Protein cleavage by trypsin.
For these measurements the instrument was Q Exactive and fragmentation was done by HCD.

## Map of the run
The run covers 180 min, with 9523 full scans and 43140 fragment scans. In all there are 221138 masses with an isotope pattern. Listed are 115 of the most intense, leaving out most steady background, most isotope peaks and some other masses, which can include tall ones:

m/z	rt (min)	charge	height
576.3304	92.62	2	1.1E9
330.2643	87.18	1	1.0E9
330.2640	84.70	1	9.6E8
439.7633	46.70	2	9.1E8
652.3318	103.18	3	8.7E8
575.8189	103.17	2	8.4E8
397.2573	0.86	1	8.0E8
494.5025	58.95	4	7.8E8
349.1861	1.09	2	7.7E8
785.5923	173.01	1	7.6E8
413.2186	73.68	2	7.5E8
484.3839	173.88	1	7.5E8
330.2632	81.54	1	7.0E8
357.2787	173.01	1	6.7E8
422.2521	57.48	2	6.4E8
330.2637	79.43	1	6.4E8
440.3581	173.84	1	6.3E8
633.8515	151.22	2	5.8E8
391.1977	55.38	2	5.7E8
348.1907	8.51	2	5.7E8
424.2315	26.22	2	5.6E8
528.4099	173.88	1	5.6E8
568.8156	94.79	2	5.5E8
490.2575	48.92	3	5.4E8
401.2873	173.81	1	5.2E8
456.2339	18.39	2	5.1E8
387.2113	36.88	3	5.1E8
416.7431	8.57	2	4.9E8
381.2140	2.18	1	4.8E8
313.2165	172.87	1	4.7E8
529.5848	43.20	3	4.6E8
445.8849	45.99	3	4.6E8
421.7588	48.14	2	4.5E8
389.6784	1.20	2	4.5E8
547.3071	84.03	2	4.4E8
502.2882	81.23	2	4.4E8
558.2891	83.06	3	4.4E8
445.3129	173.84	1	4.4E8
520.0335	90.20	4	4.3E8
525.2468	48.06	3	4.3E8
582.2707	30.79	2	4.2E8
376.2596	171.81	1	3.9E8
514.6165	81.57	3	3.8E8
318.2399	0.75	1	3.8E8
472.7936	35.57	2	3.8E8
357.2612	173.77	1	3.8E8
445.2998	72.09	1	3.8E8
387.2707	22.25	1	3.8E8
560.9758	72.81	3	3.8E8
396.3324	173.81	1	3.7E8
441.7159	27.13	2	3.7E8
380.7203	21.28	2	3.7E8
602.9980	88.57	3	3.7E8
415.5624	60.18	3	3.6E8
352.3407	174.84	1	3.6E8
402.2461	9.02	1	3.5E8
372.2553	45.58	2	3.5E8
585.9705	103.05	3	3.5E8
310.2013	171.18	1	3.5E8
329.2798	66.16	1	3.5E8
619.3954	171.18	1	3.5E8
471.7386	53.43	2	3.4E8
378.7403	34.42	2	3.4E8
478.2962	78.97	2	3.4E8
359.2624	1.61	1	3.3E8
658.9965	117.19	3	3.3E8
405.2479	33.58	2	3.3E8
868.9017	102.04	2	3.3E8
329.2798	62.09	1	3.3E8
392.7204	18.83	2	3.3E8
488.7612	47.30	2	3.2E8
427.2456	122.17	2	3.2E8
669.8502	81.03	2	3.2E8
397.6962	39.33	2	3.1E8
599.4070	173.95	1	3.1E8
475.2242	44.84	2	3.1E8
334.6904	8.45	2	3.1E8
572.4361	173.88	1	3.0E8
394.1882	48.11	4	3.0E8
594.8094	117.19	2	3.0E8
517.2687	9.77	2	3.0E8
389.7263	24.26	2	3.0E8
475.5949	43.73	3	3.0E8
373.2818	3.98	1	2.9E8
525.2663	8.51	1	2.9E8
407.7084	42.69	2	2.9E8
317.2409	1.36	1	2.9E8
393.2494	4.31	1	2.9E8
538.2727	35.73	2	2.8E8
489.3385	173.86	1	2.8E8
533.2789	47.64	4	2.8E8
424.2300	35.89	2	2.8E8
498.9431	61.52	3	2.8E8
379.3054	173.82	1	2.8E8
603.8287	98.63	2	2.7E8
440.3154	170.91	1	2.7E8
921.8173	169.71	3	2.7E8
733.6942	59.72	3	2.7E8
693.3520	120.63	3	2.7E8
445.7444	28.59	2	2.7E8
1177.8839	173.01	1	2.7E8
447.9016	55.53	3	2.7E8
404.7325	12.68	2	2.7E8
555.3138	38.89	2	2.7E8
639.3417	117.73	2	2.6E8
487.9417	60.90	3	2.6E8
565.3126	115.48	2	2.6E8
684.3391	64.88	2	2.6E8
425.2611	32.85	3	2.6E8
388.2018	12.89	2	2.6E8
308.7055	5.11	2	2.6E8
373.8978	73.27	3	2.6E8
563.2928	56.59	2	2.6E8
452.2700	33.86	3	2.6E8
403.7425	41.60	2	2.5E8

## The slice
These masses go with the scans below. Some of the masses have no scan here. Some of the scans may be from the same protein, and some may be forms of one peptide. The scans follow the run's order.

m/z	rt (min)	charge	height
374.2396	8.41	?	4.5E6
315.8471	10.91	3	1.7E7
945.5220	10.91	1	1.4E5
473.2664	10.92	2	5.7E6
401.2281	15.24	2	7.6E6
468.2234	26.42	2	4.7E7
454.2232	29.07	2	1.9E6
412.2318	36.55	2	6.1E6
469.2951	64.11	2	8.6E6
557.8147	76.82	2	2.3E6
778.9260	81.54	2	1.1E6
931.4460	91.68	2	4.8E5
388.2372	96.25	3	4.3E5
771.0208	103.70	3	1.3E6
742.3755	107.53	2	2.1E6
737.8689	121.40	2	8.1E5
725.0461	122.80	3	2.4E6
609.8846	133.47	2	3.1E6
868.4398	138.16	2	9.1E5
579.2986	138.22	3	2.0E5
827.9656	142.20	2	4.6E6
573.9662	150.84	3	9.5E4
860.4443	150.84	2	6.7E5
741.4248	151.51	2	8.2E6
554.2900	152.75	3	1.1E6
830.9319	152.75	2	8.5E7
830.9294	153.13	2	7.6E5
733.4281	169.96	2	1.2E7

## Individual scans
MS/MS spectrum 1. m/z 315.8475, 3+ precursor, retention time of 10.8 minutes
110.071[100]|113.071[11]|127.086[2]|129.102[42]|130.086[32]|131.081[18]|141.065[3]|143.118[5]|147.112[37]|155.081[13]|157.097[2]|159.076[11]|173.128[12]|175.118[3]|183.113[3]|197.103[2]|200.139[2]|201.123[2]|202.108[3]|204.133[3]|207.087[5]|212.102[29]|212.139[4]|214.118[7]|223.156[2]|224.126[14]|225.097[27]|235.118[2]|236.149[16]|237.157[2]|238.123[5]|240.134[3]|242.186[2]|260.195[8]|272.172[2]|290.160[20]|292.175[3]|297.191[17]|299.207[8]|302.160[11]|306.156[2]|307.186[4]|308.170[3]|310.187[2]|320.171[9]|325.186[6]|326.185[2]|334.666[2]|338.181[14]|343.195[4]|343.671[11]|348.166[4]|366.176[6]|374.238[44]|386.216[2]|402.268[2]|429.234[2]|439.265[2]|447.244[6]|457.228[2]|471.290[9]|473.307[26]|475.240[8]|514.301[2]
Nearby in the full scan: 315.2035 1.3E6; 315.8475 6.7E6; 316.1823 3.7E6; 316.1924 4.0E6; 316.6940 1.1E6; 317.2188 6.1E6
What each peak is:
- y1+ +K, 147.11
- y2+ +L, 260.20
- y4+ +GG, 374.24
- y5+ +P, 471.29
- y5++, 236.15
- b2+ +HS, 225.10
- b3+ +L, 338.18
- b4+ +H, 475.24
- b4++, 238.12
- b7++ +PGG, 343.67
- y1-H2O+, 129.10
- y1-NH3+, 130.09
- y2-H2O+, 242.19
- y3-H2O+, 299.21
- b2-H2O+, 207.09
- b3-H2O+, 320.17
- b4-H2O+, 457.23
- b6-H2O++, 306.16
- b7-H2O++, 334.67
- a2+, 197.10
- a3+, 310.19
- a4+, 447.24
- internal-PG-CO, 127.09
- internal-PG, 155.08
- internal-SL-CO, 173.13
- internal-SL-H2O, 183.11
- internal-SL, 201.12
- internal-PGG, 212.10
- internal-HP, 235.12
- internal-PGGL, 325.19
- Imm-H, 110.07
ID: HSLHPGGLK
Estimated confidence: 0.99

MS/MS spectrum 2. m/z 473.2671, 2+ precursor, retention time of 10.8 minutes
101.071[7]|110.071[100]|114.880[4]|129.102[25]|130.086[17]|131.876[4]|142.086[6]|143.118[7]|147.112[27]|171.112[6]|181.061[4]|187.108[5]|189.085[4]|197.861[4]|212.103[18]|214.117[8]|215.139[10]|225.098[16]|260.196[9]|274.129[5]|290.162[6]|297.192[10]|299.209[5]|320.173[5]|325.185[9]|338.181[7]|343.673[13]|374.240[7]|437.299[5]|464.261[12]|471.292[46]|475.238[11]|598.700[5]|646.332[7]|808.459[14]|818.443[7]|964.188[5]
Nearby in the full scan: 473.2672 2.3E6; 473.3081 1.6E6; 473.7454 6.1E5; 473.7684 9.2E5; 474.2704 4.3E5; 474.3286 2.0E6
Same neutral mass as scan 1, in a different charge state and at about the same time. Shared peaks include that scan's b2+, b3+, b4+, b7++, y1+, y2+, y4+ and y5+.
What each peak is:
- y1+ +K, 147.11
- y2+ +L, 260.20
- y4+ +GG, 374.24
- y5+ +P, 471.29
- y8+ +SLH, 808.46
- b2+ +HS, 225.10
- b3+ +L, 338.18
- b4+ +H, 475.24
- b7++ +PGG, 343.67
- y1-H2O+, 129.10
- y1-NH3+, 130.09
- y3-H2O+, 299.21
- b3-H2O+, 320.17
- parent-H2O++, 464.26
- internal-GL-CO, 143.12
- internal-GL, 171.11
- internal-PGG, 212.10
- internal-PGGL, 325.19
- Imm-H, 110.07
ID: HSLHPGGLK
Estimated confidence: 0.99

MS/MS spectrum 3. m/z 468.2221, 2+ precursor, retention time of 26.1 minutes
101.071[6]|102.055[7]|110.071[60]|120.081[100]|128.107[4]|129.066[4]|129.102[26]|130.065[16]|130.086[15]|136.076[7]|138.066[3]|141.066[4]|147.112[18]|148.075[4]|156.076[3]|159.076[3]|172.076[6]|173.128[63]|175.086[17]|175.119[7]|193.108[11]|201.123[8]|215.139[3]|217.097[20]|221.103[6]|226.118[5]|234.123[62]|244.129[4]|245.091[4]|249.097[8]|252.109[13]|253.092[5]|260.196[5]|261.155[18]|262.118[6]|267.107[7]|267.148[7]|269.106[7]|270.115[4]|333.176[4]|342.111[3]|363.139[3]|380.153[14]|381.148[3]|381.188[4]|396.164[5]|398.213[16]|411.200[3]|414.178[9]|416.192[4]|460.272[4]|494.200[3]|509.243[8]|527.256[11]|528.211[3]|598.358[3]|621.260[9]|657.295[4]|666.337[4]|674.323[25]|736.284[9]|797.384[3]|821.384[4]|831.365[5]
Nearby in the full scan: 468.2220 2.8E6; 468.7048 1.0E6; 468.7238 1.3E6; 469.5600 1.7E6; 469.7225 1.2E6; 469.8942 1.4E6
What each peak is:
- y1+ +K, 147.11
- y3+ +GE, 333.18
- y6+ +YGL, 666.34
- y7+ +M, 797.38
- b2+ +HM, 269.11
- y1-H2O+, 129.10
- y1-NH3+, 130.09
- Imm-E, 102.06
- Imm-H, 110.07
- Imm-Y, 136.08
ID: HMYGLGEK as its M+1 isotope
Estimated confidence: 0.55

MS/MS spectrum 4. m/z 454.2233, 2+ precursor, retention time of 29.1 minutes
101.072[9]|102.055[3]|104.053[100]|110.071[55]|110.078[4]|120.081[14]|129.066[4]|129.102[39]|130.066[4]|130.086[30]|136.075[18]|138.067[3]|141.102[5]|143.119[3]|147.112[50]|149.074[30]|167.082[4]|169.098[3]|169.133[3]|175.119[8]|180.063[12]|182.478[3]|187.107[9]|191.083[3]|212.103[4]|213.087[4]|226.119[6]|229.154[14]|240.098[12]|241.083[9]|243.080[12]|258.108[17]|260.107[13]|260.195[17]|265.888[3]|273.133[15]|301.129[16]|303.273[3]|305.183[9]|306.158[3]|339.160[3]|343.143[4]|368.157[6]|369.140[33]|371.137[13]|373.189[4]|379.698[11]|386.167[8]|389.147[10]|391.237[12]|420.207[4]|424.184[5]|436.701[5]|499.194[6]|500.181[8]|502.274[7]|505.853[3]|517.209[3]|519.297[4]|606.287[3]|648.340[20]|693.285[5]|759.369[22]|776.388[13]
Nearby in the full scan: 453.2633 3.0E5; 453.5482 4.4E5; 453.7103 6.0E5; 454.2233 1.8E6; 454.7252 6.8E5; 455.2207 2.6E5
What each peak is:
- y1+ +K, 147.11
- y2+ +L, 260.20
- y3+ +M, 391.24
- y4+ +Q, 519.30
- y5+ +E, 648.34
- y6+ +Q, 776.39
- b2+ +MQ, 260.11
- b3+ +E, 389.15
- b4+ +Q, 517.21
- y1-H2O+, 129.10
- y1-NH3+, 130.09
- y4-NH3+, 502.27
- y6-NH3+, 759.37
- y6-H2O++, 379.70
- b2-NH3+, 243.08
- b3-H2O+, 371.14
- b4-H2O+, 499.19
- b4-NH3+, 500.18
- internal-QE-H2O, 240.10
- internal-QE, 258.11
- internal-QEQ-H2O, 368.16
- internal-QML, 373.19
- internal-QEQ, 386.17
- Imm-Q, 101.07
- Imm-E, 102.06
- Imm-M, 104.05
ID: MQEQMLK
Estimated confidence: 0.99

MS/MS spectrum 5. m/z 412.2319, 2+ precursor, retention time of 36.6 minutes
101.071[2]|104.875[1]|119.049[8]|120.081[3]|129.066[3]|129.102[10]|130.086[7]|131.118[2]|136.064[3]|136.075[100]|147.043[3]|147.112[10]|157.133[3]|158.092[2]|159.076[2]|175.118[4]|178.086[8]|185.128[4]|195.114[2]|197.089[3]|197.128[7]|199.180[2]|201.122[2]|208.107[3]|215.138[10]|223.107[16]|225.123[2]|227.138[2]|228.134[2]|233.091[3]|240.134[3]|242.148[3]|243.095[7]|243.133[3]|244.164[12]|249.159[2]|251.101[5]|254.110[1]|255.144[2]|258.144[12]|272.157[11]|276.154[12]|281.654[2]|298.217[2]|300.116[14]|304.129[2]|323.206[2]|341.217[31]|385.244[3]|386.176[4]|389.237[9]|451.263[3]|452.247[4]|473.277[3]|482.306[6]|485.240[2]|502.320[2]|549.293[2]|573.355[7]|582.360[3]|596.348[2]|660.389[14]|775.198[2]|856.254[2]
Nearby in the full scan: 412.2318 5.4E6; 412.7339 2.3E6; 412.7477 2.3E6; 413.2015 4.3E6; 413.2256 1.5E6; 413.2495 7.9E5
What each peak is:
- y1+ +K, 147.11
- y2+ +E, 276.15
- y3+ +I, 389.24
- y4+ +L, 502.32
- y5+ +A, 573.36
- y6+ +S, 660.39
- b2+ +YS, 251.10
- y1-H2O+, 129.10
- y1-NH3+, 130.09
- y2-H2O+, 258.14
- b2-H2O+, 233.09
- b3-H2O+, 304.13
- a2+, 223.11
- internal-AL-CO, 157.13
- internal-SA, 159.08
- internal-AL, 185.13
- internal-IE-CO, 215.14
- internal-IE-H2O, 225.12
- internal-IE, 243.13
- internal-SAL, 272.16
- internal-SALI, 385.24
- Imm-Y, 136.08
ID: YSALIEK
Estimated confidence: 0.95

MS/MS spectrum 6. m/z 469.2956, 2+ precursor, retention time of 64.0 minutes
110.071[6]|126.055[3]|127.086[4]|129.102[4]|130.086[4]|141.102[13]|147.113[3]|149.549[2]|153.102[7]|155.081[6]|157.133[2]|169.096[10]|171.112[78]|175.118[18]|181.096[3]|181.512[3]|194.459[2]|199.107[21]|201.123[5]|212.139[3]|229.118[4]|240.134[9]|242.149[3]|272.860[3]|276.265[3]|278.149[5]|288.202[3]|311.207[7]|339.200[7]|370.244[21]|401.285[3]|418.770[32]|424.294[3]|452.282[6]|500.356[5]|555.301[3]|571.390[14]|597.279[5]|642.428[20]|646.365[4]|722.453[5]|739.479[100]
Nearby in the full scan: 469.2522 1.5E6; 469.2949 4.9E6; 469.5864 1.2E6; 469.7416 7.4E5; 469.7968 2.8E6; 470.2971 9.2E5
What each peak is:
- y1+ +R, 175.12
- y2+ +L, 288.20
- y3+ +L, 401.29
- y4+ +V, 500.36
- y5+ +A, 571.39
- y6+ +A, 642.43
- y7+ +P, 739.48
- y7++, 370.24
- y8++ +P, 418.77
- b2+ +TP, 199.11
- y7-NH3+, 722.45
- b2-H2O+, 181.10
- b3-H2O+, 278.15
- a2+, 171.11
- internal-PA-CO, 141.10
- internal-PA, 169.10
- internal-PAA, 240.13
- internal-AAV, 242.15
- internal-PAAV, 339.20
- internal-PAAVL, 452.28
ID: TPPAAVLLR
Estimated confidence: 0.99

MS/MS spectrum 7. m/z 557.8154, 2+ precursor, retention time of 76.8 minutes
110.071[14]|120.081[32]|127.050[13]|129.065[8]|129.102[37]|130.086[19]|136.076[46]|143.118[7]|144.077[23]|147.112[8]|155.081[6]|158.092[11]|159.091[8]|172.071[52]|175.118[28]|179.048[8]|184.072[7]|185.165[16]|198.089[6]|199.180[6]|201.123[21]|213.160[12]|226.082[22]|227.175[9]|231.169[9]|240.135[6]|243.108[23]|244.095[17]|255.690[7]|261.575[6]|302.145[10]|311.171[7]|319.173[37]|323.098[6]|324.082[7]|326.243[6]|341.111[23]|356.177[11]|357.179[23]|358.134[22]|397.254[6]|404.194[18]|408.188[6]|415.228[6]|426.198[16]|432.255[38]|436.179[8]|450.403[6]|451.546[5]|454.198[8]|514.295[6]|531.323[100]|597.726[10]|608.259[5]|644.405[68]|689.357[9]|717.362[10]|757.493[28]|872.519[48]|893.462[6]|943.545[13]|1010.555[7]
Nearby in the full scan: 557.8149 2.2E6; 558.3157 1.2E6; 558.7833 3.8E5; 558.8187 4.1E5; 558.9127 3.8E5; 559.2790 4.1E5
What each peak is:
- y1+ +R, 175.12
- y3+ +GS, 319.17
- y4+ +I, 432.26
- y5+ +V, 531.32
- y6+ +I, 644.41
- y7+ +L, 757.49
- y8+ +D, 872.52
- y9+ +A, 943.55
- b2+ +NG, 172.07
- b3+ +A, 243.11
- b4+ +D, 358.13
- y1-NH3+, 158.09
- y3-NH3+, 302.15
- y4-NH3+, 415.23
- y5-NH3+, 514.30
- b3-NH3+, 226.08
- b4-NH3+, 341.11
- b5-NH3+, 454.20
- a2+, 144.08
- internal-GA, 129.07
- internal-IV-CO, 185.17
- internal-LI-CO, 199.18
- internal-IV, 213.16
- internal-LI, 227.18
- internal-LIV, 326.24
- internal-GADL, 357.18
ID: NGADLIVIGSR
Estimated confidence: 0.99

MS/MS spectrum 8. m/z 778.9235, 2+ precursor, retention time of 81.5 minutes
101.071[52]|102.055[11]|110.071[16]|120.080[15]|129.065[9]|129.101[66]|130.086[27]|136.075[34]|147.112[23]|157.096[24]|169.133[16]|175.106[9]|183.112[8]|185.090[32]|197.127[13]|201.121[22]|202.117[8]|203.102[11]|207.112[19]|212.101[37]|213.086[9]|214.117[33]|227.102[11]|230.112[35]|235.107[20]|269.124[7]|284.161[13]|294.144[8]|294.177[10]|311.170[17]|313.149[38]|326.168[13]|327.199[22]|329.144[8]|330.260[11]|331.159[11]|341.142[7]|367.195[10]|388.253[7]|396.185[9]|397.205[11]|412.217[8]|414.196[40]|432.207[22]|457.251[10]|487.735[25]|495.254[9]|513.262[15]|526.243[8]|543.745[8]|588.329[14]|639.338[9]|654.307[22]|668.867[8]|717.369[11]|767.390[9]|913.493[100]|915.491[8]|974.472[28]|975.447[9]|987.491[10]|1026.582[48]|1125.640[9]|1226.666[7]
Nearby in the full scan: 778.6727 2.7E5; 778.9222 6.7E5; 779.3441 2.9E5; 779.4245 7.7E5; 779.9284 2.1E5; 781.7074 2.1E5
What each peak is:
- y1+ +K, 147.11
- y3+ +QL, 388.25
- y5+ +AE, 588.33
- y6+ +E, 717.37
- y8+ +PV, 913.49
- y8++, 457.25
- y9+ +L, 1026.58
- y10+ +V, 1125.64
- b2+ +TT, 203.10
- b3+ +Q, 331.16
- b4+ +T, 432.21
- y1-H2O+, 129.10
- y1-NH3+, 130.09
- y12-H2O++, 668.87
- b2-H2O+, 185.09
- b3-H2O+, 313.15
- b4-H2O+, 414.20
- b5-H2O+, 513.26
- a2+, 175.11
- internal-PVE, 326.17
- internal-AEQ, 329.14
- internal-PVEA, 397.21
- internal-PVEAEQ, 654.31
- Imm-Q, 101.07
- Imm-E, 102.06
ID: TTQTVLPVEAEQLK
Estimated confidence: 0.90

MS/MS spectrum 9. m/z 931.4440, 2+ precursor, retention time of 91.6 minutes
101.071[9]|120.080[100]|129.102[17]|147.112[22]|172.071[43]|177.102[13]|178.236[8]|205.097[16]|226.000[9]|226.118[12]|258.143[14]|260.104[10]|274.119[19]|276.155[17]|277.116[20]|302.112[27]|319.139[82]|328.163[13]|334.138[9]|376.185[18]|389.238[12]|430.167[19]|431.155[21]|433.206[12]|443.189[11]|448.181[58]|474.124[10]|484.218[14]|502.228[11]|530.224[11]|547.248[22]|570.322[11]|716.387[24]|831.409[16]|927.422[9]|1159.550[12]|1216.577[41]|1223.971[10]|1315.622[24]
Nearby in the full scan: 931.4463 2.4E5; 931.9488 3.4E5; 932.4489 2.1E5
What each peak is:
- y1+ +K, 147.11
- y2+ +E, 276.16
- y3+ +I, 389.24
- y7+, 716.39
- y11+, 1159.55
- y12+ +G, 1216.58
- b2+ +NG, 172.07
- b3+ +F, 319.14
- b4+ +E, 448.18
- b5+ +V, 547.25
- y1-H2O+, 129.10
- y2-H2O+, 258.14
- y5-H2O+, 570.32
- b3-NH3+, 302.11
- b4-H2O+, 430.17
- b4-NH3+, 431.16
- b5-NH3+, 530.22
- internal-GF-CO, 177.10
- internal-GF, 205.10
- internal-FE, 277.12
- internal-GAQA, 328.16
- internal-GFE, 334.14
- internal-FEV, 376.19
- internal-GFEV, 433.21
- Imm-Q, 101.07
- Imm-F, 120.08
ID: NGFEVVGEAQDGAQAIEK
Estimated confidence: 0.99

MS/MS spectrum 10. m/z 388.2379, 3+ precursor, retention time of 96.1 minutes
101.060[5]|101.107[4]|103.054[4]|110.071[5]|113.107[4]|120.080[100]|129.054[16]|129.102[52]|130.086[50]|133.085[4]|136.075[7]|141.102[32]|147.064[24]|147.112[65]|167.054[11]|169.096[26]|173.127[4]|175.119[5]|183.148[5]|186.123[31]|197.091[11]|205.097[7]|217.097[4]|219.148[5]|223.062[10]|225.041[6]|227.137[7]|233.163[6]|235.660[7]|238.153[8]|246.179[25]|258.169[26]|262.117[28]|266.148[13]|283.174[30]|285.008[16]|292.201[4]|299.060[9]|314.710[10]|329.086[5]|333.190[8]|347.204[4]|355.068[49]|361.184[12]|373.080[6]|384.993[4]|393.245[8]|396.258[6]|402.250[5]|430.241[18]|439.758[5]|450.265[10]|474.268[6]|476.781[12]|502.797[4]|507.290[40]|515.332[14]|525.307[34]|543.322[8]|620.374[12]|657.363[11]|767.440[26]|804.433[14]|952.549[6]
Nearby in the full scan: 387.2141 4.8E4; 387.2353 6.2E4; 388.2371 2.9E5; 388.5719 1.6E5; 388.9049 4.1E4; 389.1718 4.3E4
What each peak is:
- y1+ +K, 147.11
- y2+ +V, 246.18
- y3+ +F, 393.25
- y4+ +G, 450.27
- y5+ +G, 507.29
- y6+ +L, 620.37
- y7+ +F, 767.44
- y8+ +K(+57.02), 952.55
- y8++, 476.78
- y9++ +P, 525.31
- b3+ +LPK(+57.02), 396.26
- b4+ +F, 543.32
- y1-H2O+, 129.10
- y1-NH3+, 130.09
- a2+, 183.15
- a4+, 515.33
- internal-GF, 205.10
- internal-GGF, 262.12
- internal-PK(+57.02), 283.17
- internal-K(+57.02)F, 333.19
- internal-GGFV, 361.18
- internal-PK(+57.02)F, 430.24
- internal-PK(+57.02)FLGG, 657.36
- Imm-K, 101.11
- Imm-F, 120.08
ID: LPK(+57.02)FLGGFVK
Estimated confidence: 0.90

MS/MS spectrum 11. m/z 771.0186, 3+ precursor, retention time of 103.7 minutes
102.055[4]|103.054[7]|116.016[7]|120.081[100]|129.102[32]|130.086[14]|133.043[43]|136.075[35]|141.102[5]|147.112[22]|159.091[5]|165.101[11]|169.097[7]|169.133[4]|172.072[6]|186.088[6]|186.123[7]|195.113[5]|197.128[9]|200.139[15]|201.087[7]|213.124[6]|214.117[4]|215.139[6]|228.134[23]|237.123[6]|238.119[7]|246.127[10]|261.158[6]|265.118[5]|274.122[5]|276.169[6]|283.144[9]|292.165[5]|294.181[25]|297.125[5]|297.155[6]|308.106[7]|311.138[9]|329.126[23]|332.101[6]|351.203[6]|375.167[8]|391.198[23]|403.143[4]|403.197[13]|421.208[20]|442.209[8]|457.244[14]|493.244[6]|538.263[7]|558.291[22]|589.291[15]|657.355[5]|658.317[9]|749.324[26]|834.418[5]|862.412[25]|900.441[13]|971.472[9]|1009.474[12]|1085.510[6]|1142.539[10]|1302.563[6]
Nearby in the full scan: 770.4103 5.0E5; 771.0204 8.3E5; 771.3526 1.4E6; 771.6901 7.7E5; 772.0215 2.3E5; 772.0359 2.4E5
What each peak is:
- y1+ +K, 147.11
- y2+ +F, 294.18
- y3+ +Y, 457.24
- y4+ +T, 558.29
- y5+ +V, 657.36
- y7+ +EN, 900.44
- y8+ +A, 971.47
- y9+ +N, 1085.51
- y10+ +G, 1142.54
- y11+ +C(+57.02), 1302.56
- b2+ +KY, 292.17
- b3+ +E, 421.21
- b5+ +PA, 589.29
- b6+ +C(+57.02), 749.32
- b6++, 375.17
- b7+ +I, 862.41
- b8+ +F, 1009.47
- y1-H2O+, 129.10
- y1-NH3+, 130.09
- y2-H2O+, 276.17
- y7-NH3++, 442.21
- b3-H2O+, 403.20
- a7+, 834.42
- internal-PA-CO, 141.10
- internal-PA, 169.10
- internal-GN, 172.07
- internal-NA, 186.09
- internal-NV-CO, 186.12
- internal-AE, 201.09
- internal-NV, 214.12
- internal-TY-CO, 237.12
- internal-C(+57.02)I-CO, 246.13
- internal-IF, 261.16
- internal-TY, 265.12
- internal-C(+57.02)I, 274.12
- internal-YF-CO, 283.14
- internal-FC(+57.02), 308.11
- internal-YF, 311.14
- internal-PAC(+57.02), 329.13
- internal-C(+57.02)GN, 332.10
- Imm-E, 102.06
- Imm-F, 120.08
- Imm-C(cam), 133.04
- Imm-Y, 136.08
ID: KYEPAC(+57.02)IFC(+57.02)GNAENVTYFK
Estimated confidence: 0.99

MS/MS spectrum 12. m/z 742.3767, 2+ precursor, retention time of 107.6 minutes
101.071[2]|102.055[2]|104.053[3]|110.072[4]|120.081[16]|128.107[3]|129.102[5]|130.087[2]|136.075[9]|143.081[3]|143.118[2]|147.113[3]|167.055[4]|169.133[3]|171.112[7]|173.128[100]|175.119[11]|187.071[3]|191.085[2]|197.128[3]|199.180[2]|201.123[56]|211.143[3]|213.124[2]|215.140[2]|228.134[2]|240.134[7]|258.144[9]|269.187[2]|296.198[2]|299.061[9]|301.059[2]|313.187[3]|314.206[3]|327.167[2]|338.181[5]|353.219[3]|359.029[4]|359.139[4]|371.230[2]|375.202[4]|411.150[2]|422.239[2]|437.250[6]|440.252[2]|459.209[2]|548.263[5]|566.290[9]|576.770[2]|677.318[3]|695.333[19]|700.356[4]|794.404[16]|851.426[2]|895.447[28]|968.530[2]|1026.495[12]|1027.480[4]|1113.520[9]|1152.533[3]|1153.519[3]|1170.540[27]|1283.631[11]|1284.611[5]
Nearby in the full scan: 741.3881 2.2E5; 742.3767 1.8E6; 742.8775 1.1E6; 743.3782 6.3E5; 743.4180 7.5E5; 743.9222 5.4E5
What each peak is:
- y1+ +R, 175.12
- y2+ +Y, 338.18
- y3+ +V, 437.25
- y4+ +E, 566.29
- y5+ +E, 695.33
- y6+ +V, 794.40
- y7+ +T, 895.45
- y8+ +M, 1026.50
- y9+ +S, 1113.52
- y10+ +G, 1170.54
- y11+ +L, 1283.63
- b2+ +SI, 201.12
- b3+ +L, 314.21
- b4+ +G, 371.23
- y5-H2O+, 677.32
- y9-H2O++, 548.26
- y10-H2O+, 1152.53
- y10-NH3+, 1153.52
- y10-H2O++, 576.77
- b3-H2O+, 296.20
- b4-H2O+, 353.22
- b5-H2O+, 440.25
- a2+, 173.13
- internal-LG-CO, 143.12
- internal-LG, 171.11
- internal-LGS-H2O, 240.13
- internal-LGS, 258.14
- internal-TVEE, 459.21
- Imm-E, 102.06
- Imm-M, 104.05
- Imm-Y, 136.08
ID: SILGSMTVEEVYR
Estimated confidence: 0.99

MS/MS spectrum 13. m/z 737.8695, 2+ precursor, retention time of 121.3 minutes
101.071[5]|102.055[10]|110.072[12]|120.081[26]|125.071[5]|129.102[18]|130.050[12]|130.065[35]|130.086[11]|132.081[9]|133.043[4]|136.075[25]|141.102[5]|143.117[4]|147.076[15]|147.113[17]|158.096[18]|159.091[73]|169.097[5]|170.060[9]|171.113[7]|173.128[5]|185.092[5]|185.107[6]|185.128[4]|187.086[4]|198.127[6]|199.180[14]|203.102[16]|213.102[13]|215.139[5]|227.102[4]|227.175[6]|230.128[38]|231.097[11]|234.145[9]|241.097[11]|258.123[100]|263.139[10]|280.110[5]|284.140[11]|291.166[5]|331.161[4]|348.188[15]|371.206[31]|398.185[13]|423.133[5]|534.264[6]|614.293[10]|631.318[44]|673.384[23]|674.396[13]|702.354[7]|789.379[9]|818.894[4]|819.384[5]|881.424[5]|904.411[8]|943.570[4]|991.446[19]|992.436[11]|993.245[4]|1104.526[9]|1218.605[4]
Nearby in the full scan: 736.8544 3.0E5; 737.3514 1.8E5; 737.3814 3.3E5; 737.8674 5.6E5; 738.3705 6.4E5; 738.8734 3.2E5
What each peak is:
- y1+ +K, 147.11
- y2+ +S, 234.15
- y3+ +N, 348.19
- y4+ +W, 534.26
- y5+ +P, 631.32
- y6+ +A, 702.35
- y7+ +S, 789.38
- y8+ +D, 904.41
- y9+ +S, 991.45
- y10+ +L, 1104.53
- b2+ +WA, 258.12
- b3+ +L, 371.21
- y1-H2O+, 129.10
- y1-NH3+, 130.09
- y3-NH3+, 331.16
- y5-NH3+, 614.29
- a2+, 230.13
- internal-AP-CO, 141.10
- internal-AP, 169.10
- internal-AL, 185.13
- internal-LL-CO, 199.18
- internal-LL, 227.18
- internal-PW, 284.14
- Imm-W, 159.09
ID: WALLSDSAPWNSK
Estimated confidence: 0.99

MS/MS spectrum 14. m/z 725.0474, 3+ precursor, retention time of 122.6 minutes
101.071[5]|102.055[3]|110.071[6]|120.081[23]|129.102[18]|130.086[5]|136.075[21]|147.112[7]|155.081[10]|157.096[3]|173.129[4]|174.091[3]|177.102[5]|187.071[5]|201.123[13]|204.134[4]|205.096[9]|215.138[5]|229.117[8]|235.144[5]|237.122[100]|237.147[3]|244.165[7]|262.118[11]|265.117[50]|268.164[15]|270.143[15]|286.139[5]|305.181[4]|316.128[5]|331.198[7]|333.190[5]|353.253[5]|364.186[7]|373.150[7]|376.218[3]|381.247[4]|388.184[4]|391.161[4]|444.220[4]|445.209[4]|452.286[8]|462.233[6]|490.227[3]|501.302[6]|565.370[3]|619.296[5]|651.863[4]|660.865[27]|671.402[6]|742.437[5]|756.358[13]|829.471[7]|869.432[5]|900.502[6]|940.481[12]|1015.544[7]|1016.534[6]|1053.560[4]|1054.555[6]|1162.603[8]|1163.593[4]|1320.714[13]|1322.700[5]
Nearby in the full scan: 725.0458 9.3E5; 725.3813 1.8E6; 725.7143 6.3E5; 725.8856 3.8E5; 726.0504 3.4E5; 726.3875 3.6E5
What each peak is:
- y1+ +K, 147.11
- y2+ +G, 204.13
- y3+ +T, 305.18
- y4+ +A, 376.22
- y6+ +QD, 619.30
- y7+ +H, 756.36
- y9+ +AI, 940.48
- y10+ +I, 1053.56
- y13+ +PGL, 1320.71
- y13++, 660.87
- b2+ +TY, 265.12
- b3+ +V, 364.19
- y1-H2O+, 129.10
- y1-NH3+, 130.09
- y9-NH3++, 462.23
- y13-H2O++, 651.86
- a2+, 237.12
- internal-PG, 155.08
- internal-GV, 157.10
- internal-GF-CO, 177.10
- internal-EG, 187.07
- internal-VE-CO, 201.12
- internal-GF, 205.10
- internal-VE, 229.12
- internal-GFG, 262.12
- internal-PGL, 268.16
- internal-VEG, 286.14
- internal-PGLI, 381.25
- internal-EGFG, 391.16
- internal-PGLIA, 452.29
- internal-PGLIAI, 565.37
- Imm-Q, 101.07
- Imm-E, 102.06
- Imm-H, 110.07
- Imm-F, 120.08
- Imm-Y, 136.08
ID: TYVEGFGVPGLIAIHQDATGK
Estimated confidence: 0.99

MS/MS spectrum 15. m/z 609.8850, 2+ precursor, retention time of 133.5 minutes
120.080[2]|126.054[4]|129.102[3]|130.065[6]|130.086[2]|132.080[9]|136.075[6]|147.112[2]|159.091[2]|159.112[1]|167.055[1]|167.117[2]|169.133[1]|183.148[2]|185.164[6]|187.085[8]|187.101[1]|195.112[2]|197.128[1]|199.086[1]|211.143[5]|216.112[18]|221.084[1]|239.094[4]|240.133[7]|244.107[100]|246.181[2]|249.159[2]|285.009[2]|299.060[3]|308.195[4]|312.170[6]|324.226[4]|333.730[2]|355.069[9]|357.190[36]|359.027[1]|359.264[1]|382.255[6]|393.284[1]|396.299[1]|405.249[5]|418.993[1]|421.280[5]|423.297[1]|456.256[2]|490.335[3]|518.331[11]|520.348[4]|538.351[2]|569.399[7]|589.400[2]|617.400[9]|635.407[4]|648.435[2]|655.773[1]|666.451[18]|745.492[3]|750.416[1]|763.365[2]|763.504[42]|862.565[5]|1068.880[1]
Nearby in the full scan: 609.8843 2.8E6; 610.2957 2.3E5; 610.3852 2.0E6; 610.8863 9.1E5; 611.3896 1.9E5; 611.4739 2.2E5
What each peak is:
- y1+ +K, 147.11
- y2+ +V, 246.18
- y3+ +L, 359.26
- y5+ +PL, 569.40
- y6+ +P, 666.45
- y6++, 333.73
- y7+ +P, 763.50
- y7++, 382.26
- y8+ +V, 862.57
- b2+ +GW, 244.11
- b3+ +L, 357.19
- b4+ +V, 456.26
- y1-H2O+, 129.10
- y1-NH3+, 130.09
- a2+, 216.11
- internal-PP-CO, 167.12
- internal-VP-CO, 169.13
- internal-PL-CO, 183.15
- internal-PP, 195.11
- internal-VP, 197.13
- internal-PL, 211.14
- internal-PPL, 308.20
- internal-PLL, 324.23
- internal-PPPL, 405.25
- internal-PPLL, 421.28
- internal-PLLV, 423.30
- internal-PPPLL, 518.33
- internal-PPLLV, 520.35
- internal-PPPLLV, 617.40
- Imm-W, 159.09
ID: GWLVPPPLLVK
Estimated confidence: 0.99

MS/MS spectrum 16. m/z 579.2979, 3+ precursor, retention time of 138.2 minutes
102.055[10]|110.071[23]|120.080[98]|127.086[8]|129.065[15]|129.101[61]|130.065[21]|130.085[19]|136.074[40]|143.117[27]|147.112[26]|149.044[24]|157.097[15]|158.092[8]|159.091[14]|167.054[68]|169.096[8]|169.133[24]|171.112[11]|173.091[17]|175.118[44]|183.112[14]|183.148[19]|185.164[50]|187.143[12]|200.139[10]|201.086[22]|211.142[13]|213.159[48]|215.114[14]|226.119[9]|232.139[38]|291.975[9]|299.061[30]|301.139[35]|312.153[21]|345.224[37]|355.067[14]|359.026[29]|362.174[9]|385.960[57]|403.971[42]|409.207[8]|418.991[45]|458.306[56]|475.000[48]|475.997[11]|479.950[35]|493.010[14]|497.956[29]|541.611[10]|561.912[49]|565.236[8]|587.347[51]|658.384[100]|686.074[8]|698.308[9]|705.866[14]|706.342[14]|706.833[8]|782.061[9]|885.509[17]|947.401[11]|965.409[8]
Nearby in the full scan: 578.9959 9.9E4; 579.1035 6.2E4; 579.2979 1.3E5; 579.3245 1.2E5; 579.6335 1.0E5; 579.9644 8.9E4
What each peak is:
- y1+ +R, 175.12
- y2+ +G, 232.14
- y3+ +L, 345.22
- y4+ +L, 458.31
- y5+ +E, 587.35
- y6+ +A, 658.38
- y9+ +GGI, 885.51
- b2+ +GV, 157.10
- b12+, 965.41
- y1-NH3+, 158.09
- y2-NH3+, 215.11
- b12-H2O+, 947.40
- a2+, 129.10
- a3+, 200.14
- Imm-E, 102.06
- Imm-F, 120.08
ID: GVAGM(+15.99)SGGFAGGIAELLGR
Estimated confidence: 0.99

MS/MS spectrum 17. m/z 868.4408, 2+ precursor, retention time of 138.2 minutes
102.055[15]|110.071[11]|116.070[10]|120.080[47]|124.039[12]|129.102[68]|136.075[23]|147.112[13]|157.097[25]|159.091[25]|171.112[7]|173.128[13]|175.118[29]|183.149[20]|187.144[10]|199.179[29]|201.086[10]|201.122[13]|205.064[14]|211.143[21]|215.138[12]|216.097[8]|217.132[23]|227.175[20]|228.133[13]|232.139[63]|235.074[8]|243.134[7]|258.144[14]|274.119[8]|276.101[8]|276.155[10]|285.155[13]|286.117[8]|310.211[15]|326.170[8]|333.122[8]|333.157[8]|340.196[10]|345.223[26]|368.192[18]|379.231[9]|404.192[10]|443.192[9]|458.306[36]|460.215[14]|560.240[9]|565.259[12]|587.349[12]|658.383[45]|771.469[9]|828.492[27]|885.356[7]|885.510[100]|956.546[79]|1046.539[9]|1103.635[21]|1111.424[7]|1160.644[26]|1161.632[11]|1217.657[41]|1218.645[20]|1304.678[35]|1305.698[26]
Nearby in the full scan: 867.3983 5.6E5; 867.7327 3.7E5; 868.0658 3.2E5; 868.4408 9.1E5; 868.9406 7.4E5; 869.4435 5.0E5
Same neutral mass as scan 16, in a different charge state and at about the same time. Shared peaks include that scan's b2+, y1+, y2+, y3+, y4+, y5+, y6+ and y9+.
What each peak is:
- y1+ +R, 175.12
- y2+ +G, 232.14
- y3+ +L, 345.22
- y4+ +L, 458.31
- y5+ +E, 587.35
- y6+ +A, 658.38
- y7+ +I, 771.47
- y8+ +G, 828.49
- y9+ +G, 885.51
- y10+ +A, 956.55
- y12+ +GF, 1160.64
- y13+ +G, 1217.66
- b2+ +GV, 157.10
- b3+ +A, 228.13
- b4+ +G, 285.16
- b5-CH4SO+, 368.19
- a2+, 129.10
- internal-VA, 171.11
- internal-LL-CO, 199.18
- internal-AE, 201.09
- internal-GM(+15.99), 205.06
- internal-EL-CO, 215.14
- internal-LL, 227.18
- internal-M(+15.99)S, 235.07
- internal-EL, 243.13
- internal-AGM(+15.99), 276.10
- Imm-E, 102.06
- Imm-F, 120.08
ID: GVAGM(+15.99)SGGFAGGIAELLGR
Estimated confidence: 0.99

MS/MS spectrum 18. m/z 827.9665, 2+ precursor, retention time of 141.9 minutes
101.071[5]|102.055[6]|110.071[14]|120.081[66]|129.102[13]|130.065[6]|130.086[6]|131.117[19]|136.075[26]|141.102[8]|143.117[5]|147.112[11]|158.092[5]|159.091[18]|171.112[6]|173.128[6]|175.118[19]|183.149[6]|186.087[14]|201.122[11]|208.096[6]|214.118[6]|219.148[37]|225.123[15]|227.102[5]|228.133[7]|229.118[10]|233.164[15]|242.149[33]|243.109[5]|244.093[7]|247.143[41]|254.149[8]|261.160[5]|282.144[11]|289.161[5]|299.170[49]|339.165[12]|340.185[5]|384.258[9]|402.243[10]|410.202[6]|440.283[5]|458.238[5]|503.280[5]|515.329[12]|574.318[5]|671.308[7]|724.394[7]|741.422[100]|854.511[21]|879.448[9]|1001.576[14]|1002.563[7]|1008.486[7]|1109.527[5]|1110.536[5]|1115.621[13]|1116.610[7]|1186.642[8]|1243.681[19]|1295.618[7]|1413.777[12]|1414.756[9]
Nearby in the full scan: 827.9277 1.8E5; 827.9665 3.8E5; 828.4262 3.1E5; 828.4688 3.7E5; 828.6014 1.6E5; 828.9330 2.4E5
What each peak is: no assignments
ID: unassigned

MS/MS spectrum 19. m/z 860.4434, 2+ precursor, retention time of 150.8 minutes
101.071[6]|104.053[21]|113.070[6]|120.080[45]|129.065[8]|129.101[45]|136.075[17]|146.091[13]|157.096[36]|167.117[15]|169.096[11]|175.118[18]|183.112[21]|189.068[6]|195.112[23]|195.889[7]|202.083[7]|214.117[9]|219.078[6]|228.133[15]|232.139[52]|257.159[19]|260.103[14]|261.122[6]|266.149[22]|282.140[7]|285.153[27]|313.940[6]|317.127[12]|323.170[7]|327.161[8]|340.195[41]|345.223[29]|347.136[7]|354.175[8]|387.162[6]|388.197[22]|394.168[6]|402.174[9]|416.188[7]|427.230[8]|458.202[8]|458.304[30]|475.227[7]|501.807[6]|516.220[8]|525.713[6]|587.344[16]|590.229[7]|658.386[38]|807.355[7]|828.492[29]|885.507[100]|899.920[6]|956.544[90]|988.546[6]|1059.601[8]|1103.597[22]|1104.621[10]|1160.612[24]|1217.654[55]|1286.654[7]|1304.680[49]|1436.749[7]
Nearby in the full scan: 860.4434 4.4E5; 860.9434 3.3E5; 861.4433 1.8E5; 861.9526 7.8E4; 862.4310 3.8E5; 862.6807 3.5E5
Against scan 17, this peptide measures about 15.99 Da lighter. Recurring here: that scan's y3+, y4+, y5+, y6+, y8+, y9+, y10+ and y13+.
What each peak is:
- y1+ +R, 175.12
- y2+ +G, 232.14
- y3+ +L, 345.22
- y4+ +L, 458.30
- y5+ +E, 587.34
- y6+ +A, 658.39
- y8+ +GI, 828.49
- y9+ +G, 885.51
- y10+ +A, 956.54
- y11+ +F, 1103.60
- y13+ +GG, 1217.65
- y14+ +S, 1304.68
- b2+ +GV, 157.10
- b3+ +A, 228.13
- b4+ +G, 285.15
- b5+ +M, 416.19
- y14-H2O+, 1286.65
- a2+, 129.10
- a4+, 257.16
- a5+, 388.20
- internal-AG-CO, 101.07
- internal-AG, 129.07
- internal-GM, 189.07
- internal-SGG, 202.08
- internal-MS, 219.08
- internal-AGM, 260.10
- internal-AGMS, 347.14
- Imm-M, 104.05
- Imm-F, 120.08
ID: GVAGMSGGFAGGIAELLGR
Estimated confidence: 0.99

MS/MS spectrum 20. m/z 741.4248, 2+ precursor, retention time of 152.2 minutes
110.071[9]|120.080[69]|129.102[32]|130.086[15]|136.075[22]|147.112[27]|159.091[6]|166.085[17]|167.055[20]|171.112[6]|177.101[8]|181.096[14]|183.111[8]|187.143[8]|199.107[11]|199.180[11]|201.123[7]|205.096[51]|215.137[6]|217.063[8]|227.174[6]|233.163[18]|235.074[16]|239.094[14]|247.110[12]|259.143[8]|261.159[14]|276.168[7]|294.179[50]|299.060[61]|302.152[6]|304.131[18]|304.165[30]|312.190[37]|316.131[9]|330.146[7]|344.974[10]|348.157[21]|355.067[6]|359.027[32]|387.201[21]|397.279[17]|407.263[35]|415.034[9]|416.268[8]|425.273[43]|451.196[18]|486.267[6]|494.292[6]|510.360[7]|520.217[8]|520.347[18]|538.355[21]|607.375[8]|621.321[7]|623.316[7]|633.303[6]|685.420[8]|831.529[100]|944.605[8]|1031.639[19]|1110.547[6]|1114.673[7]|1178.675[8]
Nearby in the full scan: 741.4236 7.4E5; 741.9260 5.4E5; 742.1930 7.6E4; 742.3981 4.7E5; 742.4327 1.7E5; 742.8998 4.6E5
What each peak is:
- y1+ +K, 147.11
- y2+ +F, 294.18
- y3+ +L, 407.26
- y4+ +I, 520.35
- y7+ +PTL, 831.53
- y7++, 416.27
- y8+ +I, 944.61
- y9+ +S, 1031.64
- y10+ +M(+15.99), 1178.68
- b2+ +FG, 205.10
- b3+ +V, 304.17
- b4+ +M(+15.99), 451.20
- y1-H2O+, 129.10
- y1-NH3+, 130.09
- y10-CH4SO+, 1114.67
- b4-CH4SO+, 387.20
- b5-H2O+, 520.22
- b6-H2O+, 633.30
- a2+, 177.10
- a3+, 276.17
- internal-PT-CO, 171.11
- internal-PT-H2O, 181.10
- internal-SI-H2O, 183.11
- internal-TL-CO, 187.14
- internal-PT, 199.11
- internal-LI-CO, 199.18
- internal-SI, 201.12
- internal-TL, 215.14
- internal-M(+15.99)S-H2O, 217.06
- internal-LI, 227.17
- internal-LF-CO, 233.16
- internal-M(+15.99)S, 235.07
- internal-VM(+15.99), 247.11
- internal-LF, 261.16
- internal-GVM(+15.99), 304.13
- internal-IPT, 312.19
- internal-M(+15.99)SI-H2O, 330.15
- internal-M(+15.99)SI, 348.16
- internal-IPTL, 425.27
- internal-PTLIL, 538.36
- internal-PTLILF, 685.42
- Imm-F, 120.08
ID: FGVM(+15.99)SIPTLILFK
Estimated confidence: 0.99

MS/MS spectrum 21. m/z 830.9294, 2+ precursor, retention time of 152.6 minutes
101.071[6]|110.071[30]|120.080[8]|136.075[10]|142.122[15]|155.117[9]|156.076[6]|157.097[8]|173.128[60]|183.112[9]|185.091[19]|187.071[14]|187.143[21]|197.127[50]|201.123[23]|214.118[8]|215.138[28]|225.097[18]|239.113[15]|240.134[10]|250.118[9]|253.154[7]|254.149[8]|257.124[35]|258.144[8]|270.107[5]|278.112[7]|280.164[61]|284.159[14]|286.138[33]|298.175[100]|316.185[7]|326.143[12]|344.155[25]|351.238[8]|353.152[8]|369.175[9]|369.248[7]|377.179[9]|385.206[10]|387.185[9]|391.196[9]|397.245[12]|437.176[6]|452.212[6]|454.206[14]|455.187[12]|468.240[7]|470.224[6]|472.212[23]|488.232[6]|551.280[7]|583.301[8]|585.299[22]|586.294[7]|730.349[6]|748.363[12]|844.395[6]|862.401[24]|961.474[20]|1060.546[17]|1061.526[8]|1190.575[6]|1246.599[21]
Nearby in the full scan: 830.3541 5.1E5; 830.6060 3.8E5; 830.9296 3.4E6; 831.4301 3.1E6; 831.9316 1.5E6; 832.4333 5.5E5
What each peak is:
- y2+ +HT, 257.12
- y3+ +S, 344.16
- y4+ +Q, 472.21
- y5+ +I, 585.30
- y6+ +Y, 748.36
- y7+ +N, 862.40
- y8+ +V, 961.47
- y9+ +V, 1060.55
- y11+ +GE, 1246.60
- b2+ +IT, 215.14
- b3+ +T, 316.19
- y2-H2O+, 239.11
- y3-H2O+, 326.14
- y4-H2O+, 454.21
- y4-NH3+, 455.19
- y6-H2O+, 730.35
- y7-H2O+, 844.40
- y10-H2O++, 586.29
- b2-H2O+, 197.13
- b3-H2O+, 298.18
- b4-H2O+, 397.25
- b6-H2O+, 583.30
- a2+, 187.14
- internal-VG, 157.10
- internal-TV-CO, 173.13
- internal-TV-H2O, 183.11
- internal-GE, 187.07
- internal-TV, 201.12
- internal-VN, 214.12
- internal-SH, 225.10
- internal-TVG-H2O, 240.13
- internal-NY-CO, 250.12
- internal-TVG, 258.14
- internal-NY, 278.11
- internal-VGE, 286.14
- internal-VNY, 377.18
- internal-VGEV, 385.21
- internal-TVGE, 387.19
- internal-NYI, 391.20
- Imm-Q, 101.07
- Imm-H, 110.07
- Imm-Y, 136.08
ID: ITTVGEVVNYIQSHT
Estimated confidence: 0.99

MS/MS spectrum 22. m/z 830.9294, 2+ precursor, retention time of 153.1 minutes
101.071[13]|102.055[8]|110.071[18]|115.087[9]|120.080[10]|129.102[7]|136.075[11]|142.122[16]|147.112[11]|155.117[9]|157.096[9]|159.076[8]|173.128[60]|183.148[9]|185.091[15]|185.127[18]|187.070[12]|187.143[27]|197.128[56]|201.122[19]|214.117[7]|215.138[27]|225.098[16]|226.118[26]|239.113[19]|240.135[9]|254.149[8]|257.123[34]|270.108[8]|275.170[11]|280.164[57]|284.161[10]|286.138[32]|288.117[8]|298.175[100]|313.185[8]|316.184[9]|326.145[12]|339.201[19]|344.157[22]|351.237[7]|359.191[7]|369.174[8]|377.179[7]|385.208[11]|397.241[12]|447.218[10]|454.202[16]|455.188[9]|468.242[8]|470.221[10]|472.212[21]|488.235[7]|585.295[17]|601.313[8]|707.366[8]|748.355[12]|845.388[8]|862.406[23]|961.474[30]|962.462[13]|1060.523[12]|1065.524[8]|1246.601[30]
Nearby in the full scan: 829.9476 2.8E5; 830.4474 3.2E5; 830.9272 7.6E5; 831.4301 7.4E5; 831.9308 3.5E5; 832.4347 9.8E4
Same precursor as scan 21. The peaks in common include that scan's y3+, y4+, y5+, y6+, y7+, y8+, y9+ and y11+.
What each peak is:
- y2+ +HT, 257.12
- y3+ +S, 344.16
- y4+ +Q, 472.21
- y5+ +I, 585.30
- y6+ +Y, 748.36
- y7+ +N, 862.41
- y8+ +V, 961.47
- y9+ +V, 1060.52
- y11+ +GE, 1246.60
- b2+ +IT, 215.14
- b3+ +T, 316.18
- b6+ +VGE, 601.31
- y1-H2O+, 102.06
- y2-H2O+, 239.11
- y3-H2O+, 326.15
- y4-H2O+, 454.20
- y4-NH3+, 455.19
- y7-NH3+, 845.39
- b2-H2O+, 197.13
- b3-H2O+, 298.18
- b4-H2O+, 397.24
- a2+, 187.14
- internal-VG-CO, 129.10
- internal-VG, 157.10
- internal-GE-CO, 159.08
- internal-TV-CO, 173.13
- internal-GE, 187.07
- internal-TV, 201.12
- internal-VN, 214.12
- internal-SH, 225.10
- internal-VGE, 286.14
- internal-VVN, 313.19
- internal-TTVG, 359.19
- internal-VNY, 377.18
- internal-VGEV, 385.21
- Imm-Q, 101.07
- Imm-H, 110.07
- Imm-Y, 136.08
ID: ITTVGEVVNYIQSHT
Estimated confidence: 0.99

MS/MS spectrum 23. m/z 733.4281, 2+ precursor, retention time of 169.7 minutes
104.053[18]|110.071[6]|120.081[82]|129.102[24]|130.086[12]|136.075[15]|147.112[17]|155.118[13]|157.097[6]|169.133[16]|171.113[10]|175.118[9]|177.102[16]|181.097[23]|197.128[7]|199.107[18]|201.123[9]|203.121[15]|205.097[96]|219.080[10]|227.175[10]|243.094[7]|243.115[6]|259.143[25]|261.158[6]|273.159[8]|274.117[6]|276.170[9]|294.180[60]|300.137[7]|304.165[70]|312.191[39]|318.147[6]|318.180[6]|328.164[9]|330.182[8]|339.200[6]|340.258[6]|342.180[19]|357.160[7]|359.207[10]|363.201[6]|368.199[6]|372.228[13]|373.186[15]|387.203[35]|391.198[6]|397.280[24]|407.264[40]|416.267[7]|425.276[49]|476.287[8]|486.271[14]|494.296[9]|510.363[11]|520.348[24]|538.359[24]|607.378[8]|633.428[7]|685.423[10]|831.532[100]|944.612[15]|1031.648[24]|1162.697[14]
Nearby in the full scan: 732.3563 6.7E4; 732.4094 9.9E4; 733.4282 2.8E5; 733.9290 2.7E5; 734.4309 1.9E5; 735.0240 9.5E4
Against scan 20, this peptide measures about 15.99 Da lighter. The peaks in common include scan 20's y1+, y2+, y3+, y4+, y7+, y7++, y8+ and y9+. Shifted by that mass: that scan's y10+ to 1162.70.
What each peak is:
- y1+ +K, 147.11
- y2+ +F, 294.18
- y3+ +L, 407.26
- y4+ +I, 520.35
- y5+ +L, 633.43
- y7+ +PT, 831.53
- y7++, 416.27
- y8+ +I, 944.61
- y9+ +S, 1031.65
- y10+ +M, 1162.70
- b2+ +FG, 205.10
- b3+ +V, 304.17
- y1-H2O+, 129.10
- y1-NH3+, 130.09
- a2+, 177.10
- a3+, 276.17
- internal-GV, 157.10
- internal-PT-CO, 171.11
- internal-PT-H2O, 181.10
- internal-PT, 199.11
- internal-SI, 201.12
- internal-MS, 219.08
- internal-LI, 227.18
- internal-LF, 261.16
- internal-VMS-H2O, 300.14
- internal-IPT, 312.19
- internal-VMS, 318.15
- internal-LIL, 340.26
- internal-IPTL, 425.28
- internal-PTLIL, 538.36
- internal-PTLILF, 685.42
- Imm-M, 104.05
- Imm-F, 120.08
ID: FGVMSIPTLILFK
Estimated confidence: 0.99

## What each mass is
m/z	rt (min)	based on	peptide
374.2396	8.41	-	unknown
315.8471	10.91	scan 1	HSLHPGGLK
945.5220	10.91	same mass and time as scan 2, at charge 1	HSLHPGGLK
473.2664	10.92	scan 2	HSLHPGGLK
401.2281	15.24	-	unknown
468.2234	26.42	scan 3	HMYGLGEK as its M+1 isotope (uncertain)
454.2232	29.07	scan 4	MQEQMLK
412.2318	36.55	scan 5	YSALIEK
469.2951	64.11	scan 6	TPPAAVLLR
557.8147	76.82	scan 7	NGADLIVIGSR
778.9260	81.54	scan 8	TTQTVLPVEAEQLK
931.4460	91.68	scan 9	NGFEVVGEAQDGAQAIEK
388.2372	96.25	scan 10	LPK(+57.02)FLGGFVK
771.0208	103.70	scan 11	KYEPAC(+57.02)IFC(+57.02)GNAENVTYFK
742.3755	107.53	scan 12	SILGSMTVEEVYR
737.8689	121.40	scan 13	WALLSDSAPWNSK
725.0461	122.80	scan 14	TYVEGFGVPGLIAIHQDATGK
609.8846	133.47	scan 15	GWLVPPPLLVK
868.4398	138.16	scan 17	GVAGM(+15.99)SGGFAGGIAELLGR
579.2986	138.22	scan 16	GVAGM(+15.99)SGGFAGGIAELLGR
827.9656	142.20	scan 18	unknown
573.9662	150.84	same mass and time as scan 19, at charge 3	GVAGMSGGFAGGIAELLGR
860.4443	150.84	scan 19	GVAGMSGGFAGGIAELLGR
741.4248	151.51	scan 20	FGVM(+15.99)SIPTLILFK
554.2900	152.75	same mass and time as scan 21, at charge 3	ITTVGEVVNYIQSHT
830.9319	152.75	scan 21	ITTVGEVVNYIQSHT
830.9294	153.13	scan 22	ITTVGEVVNYIQSHT
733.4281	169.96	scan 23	FGVMSIPTLILFK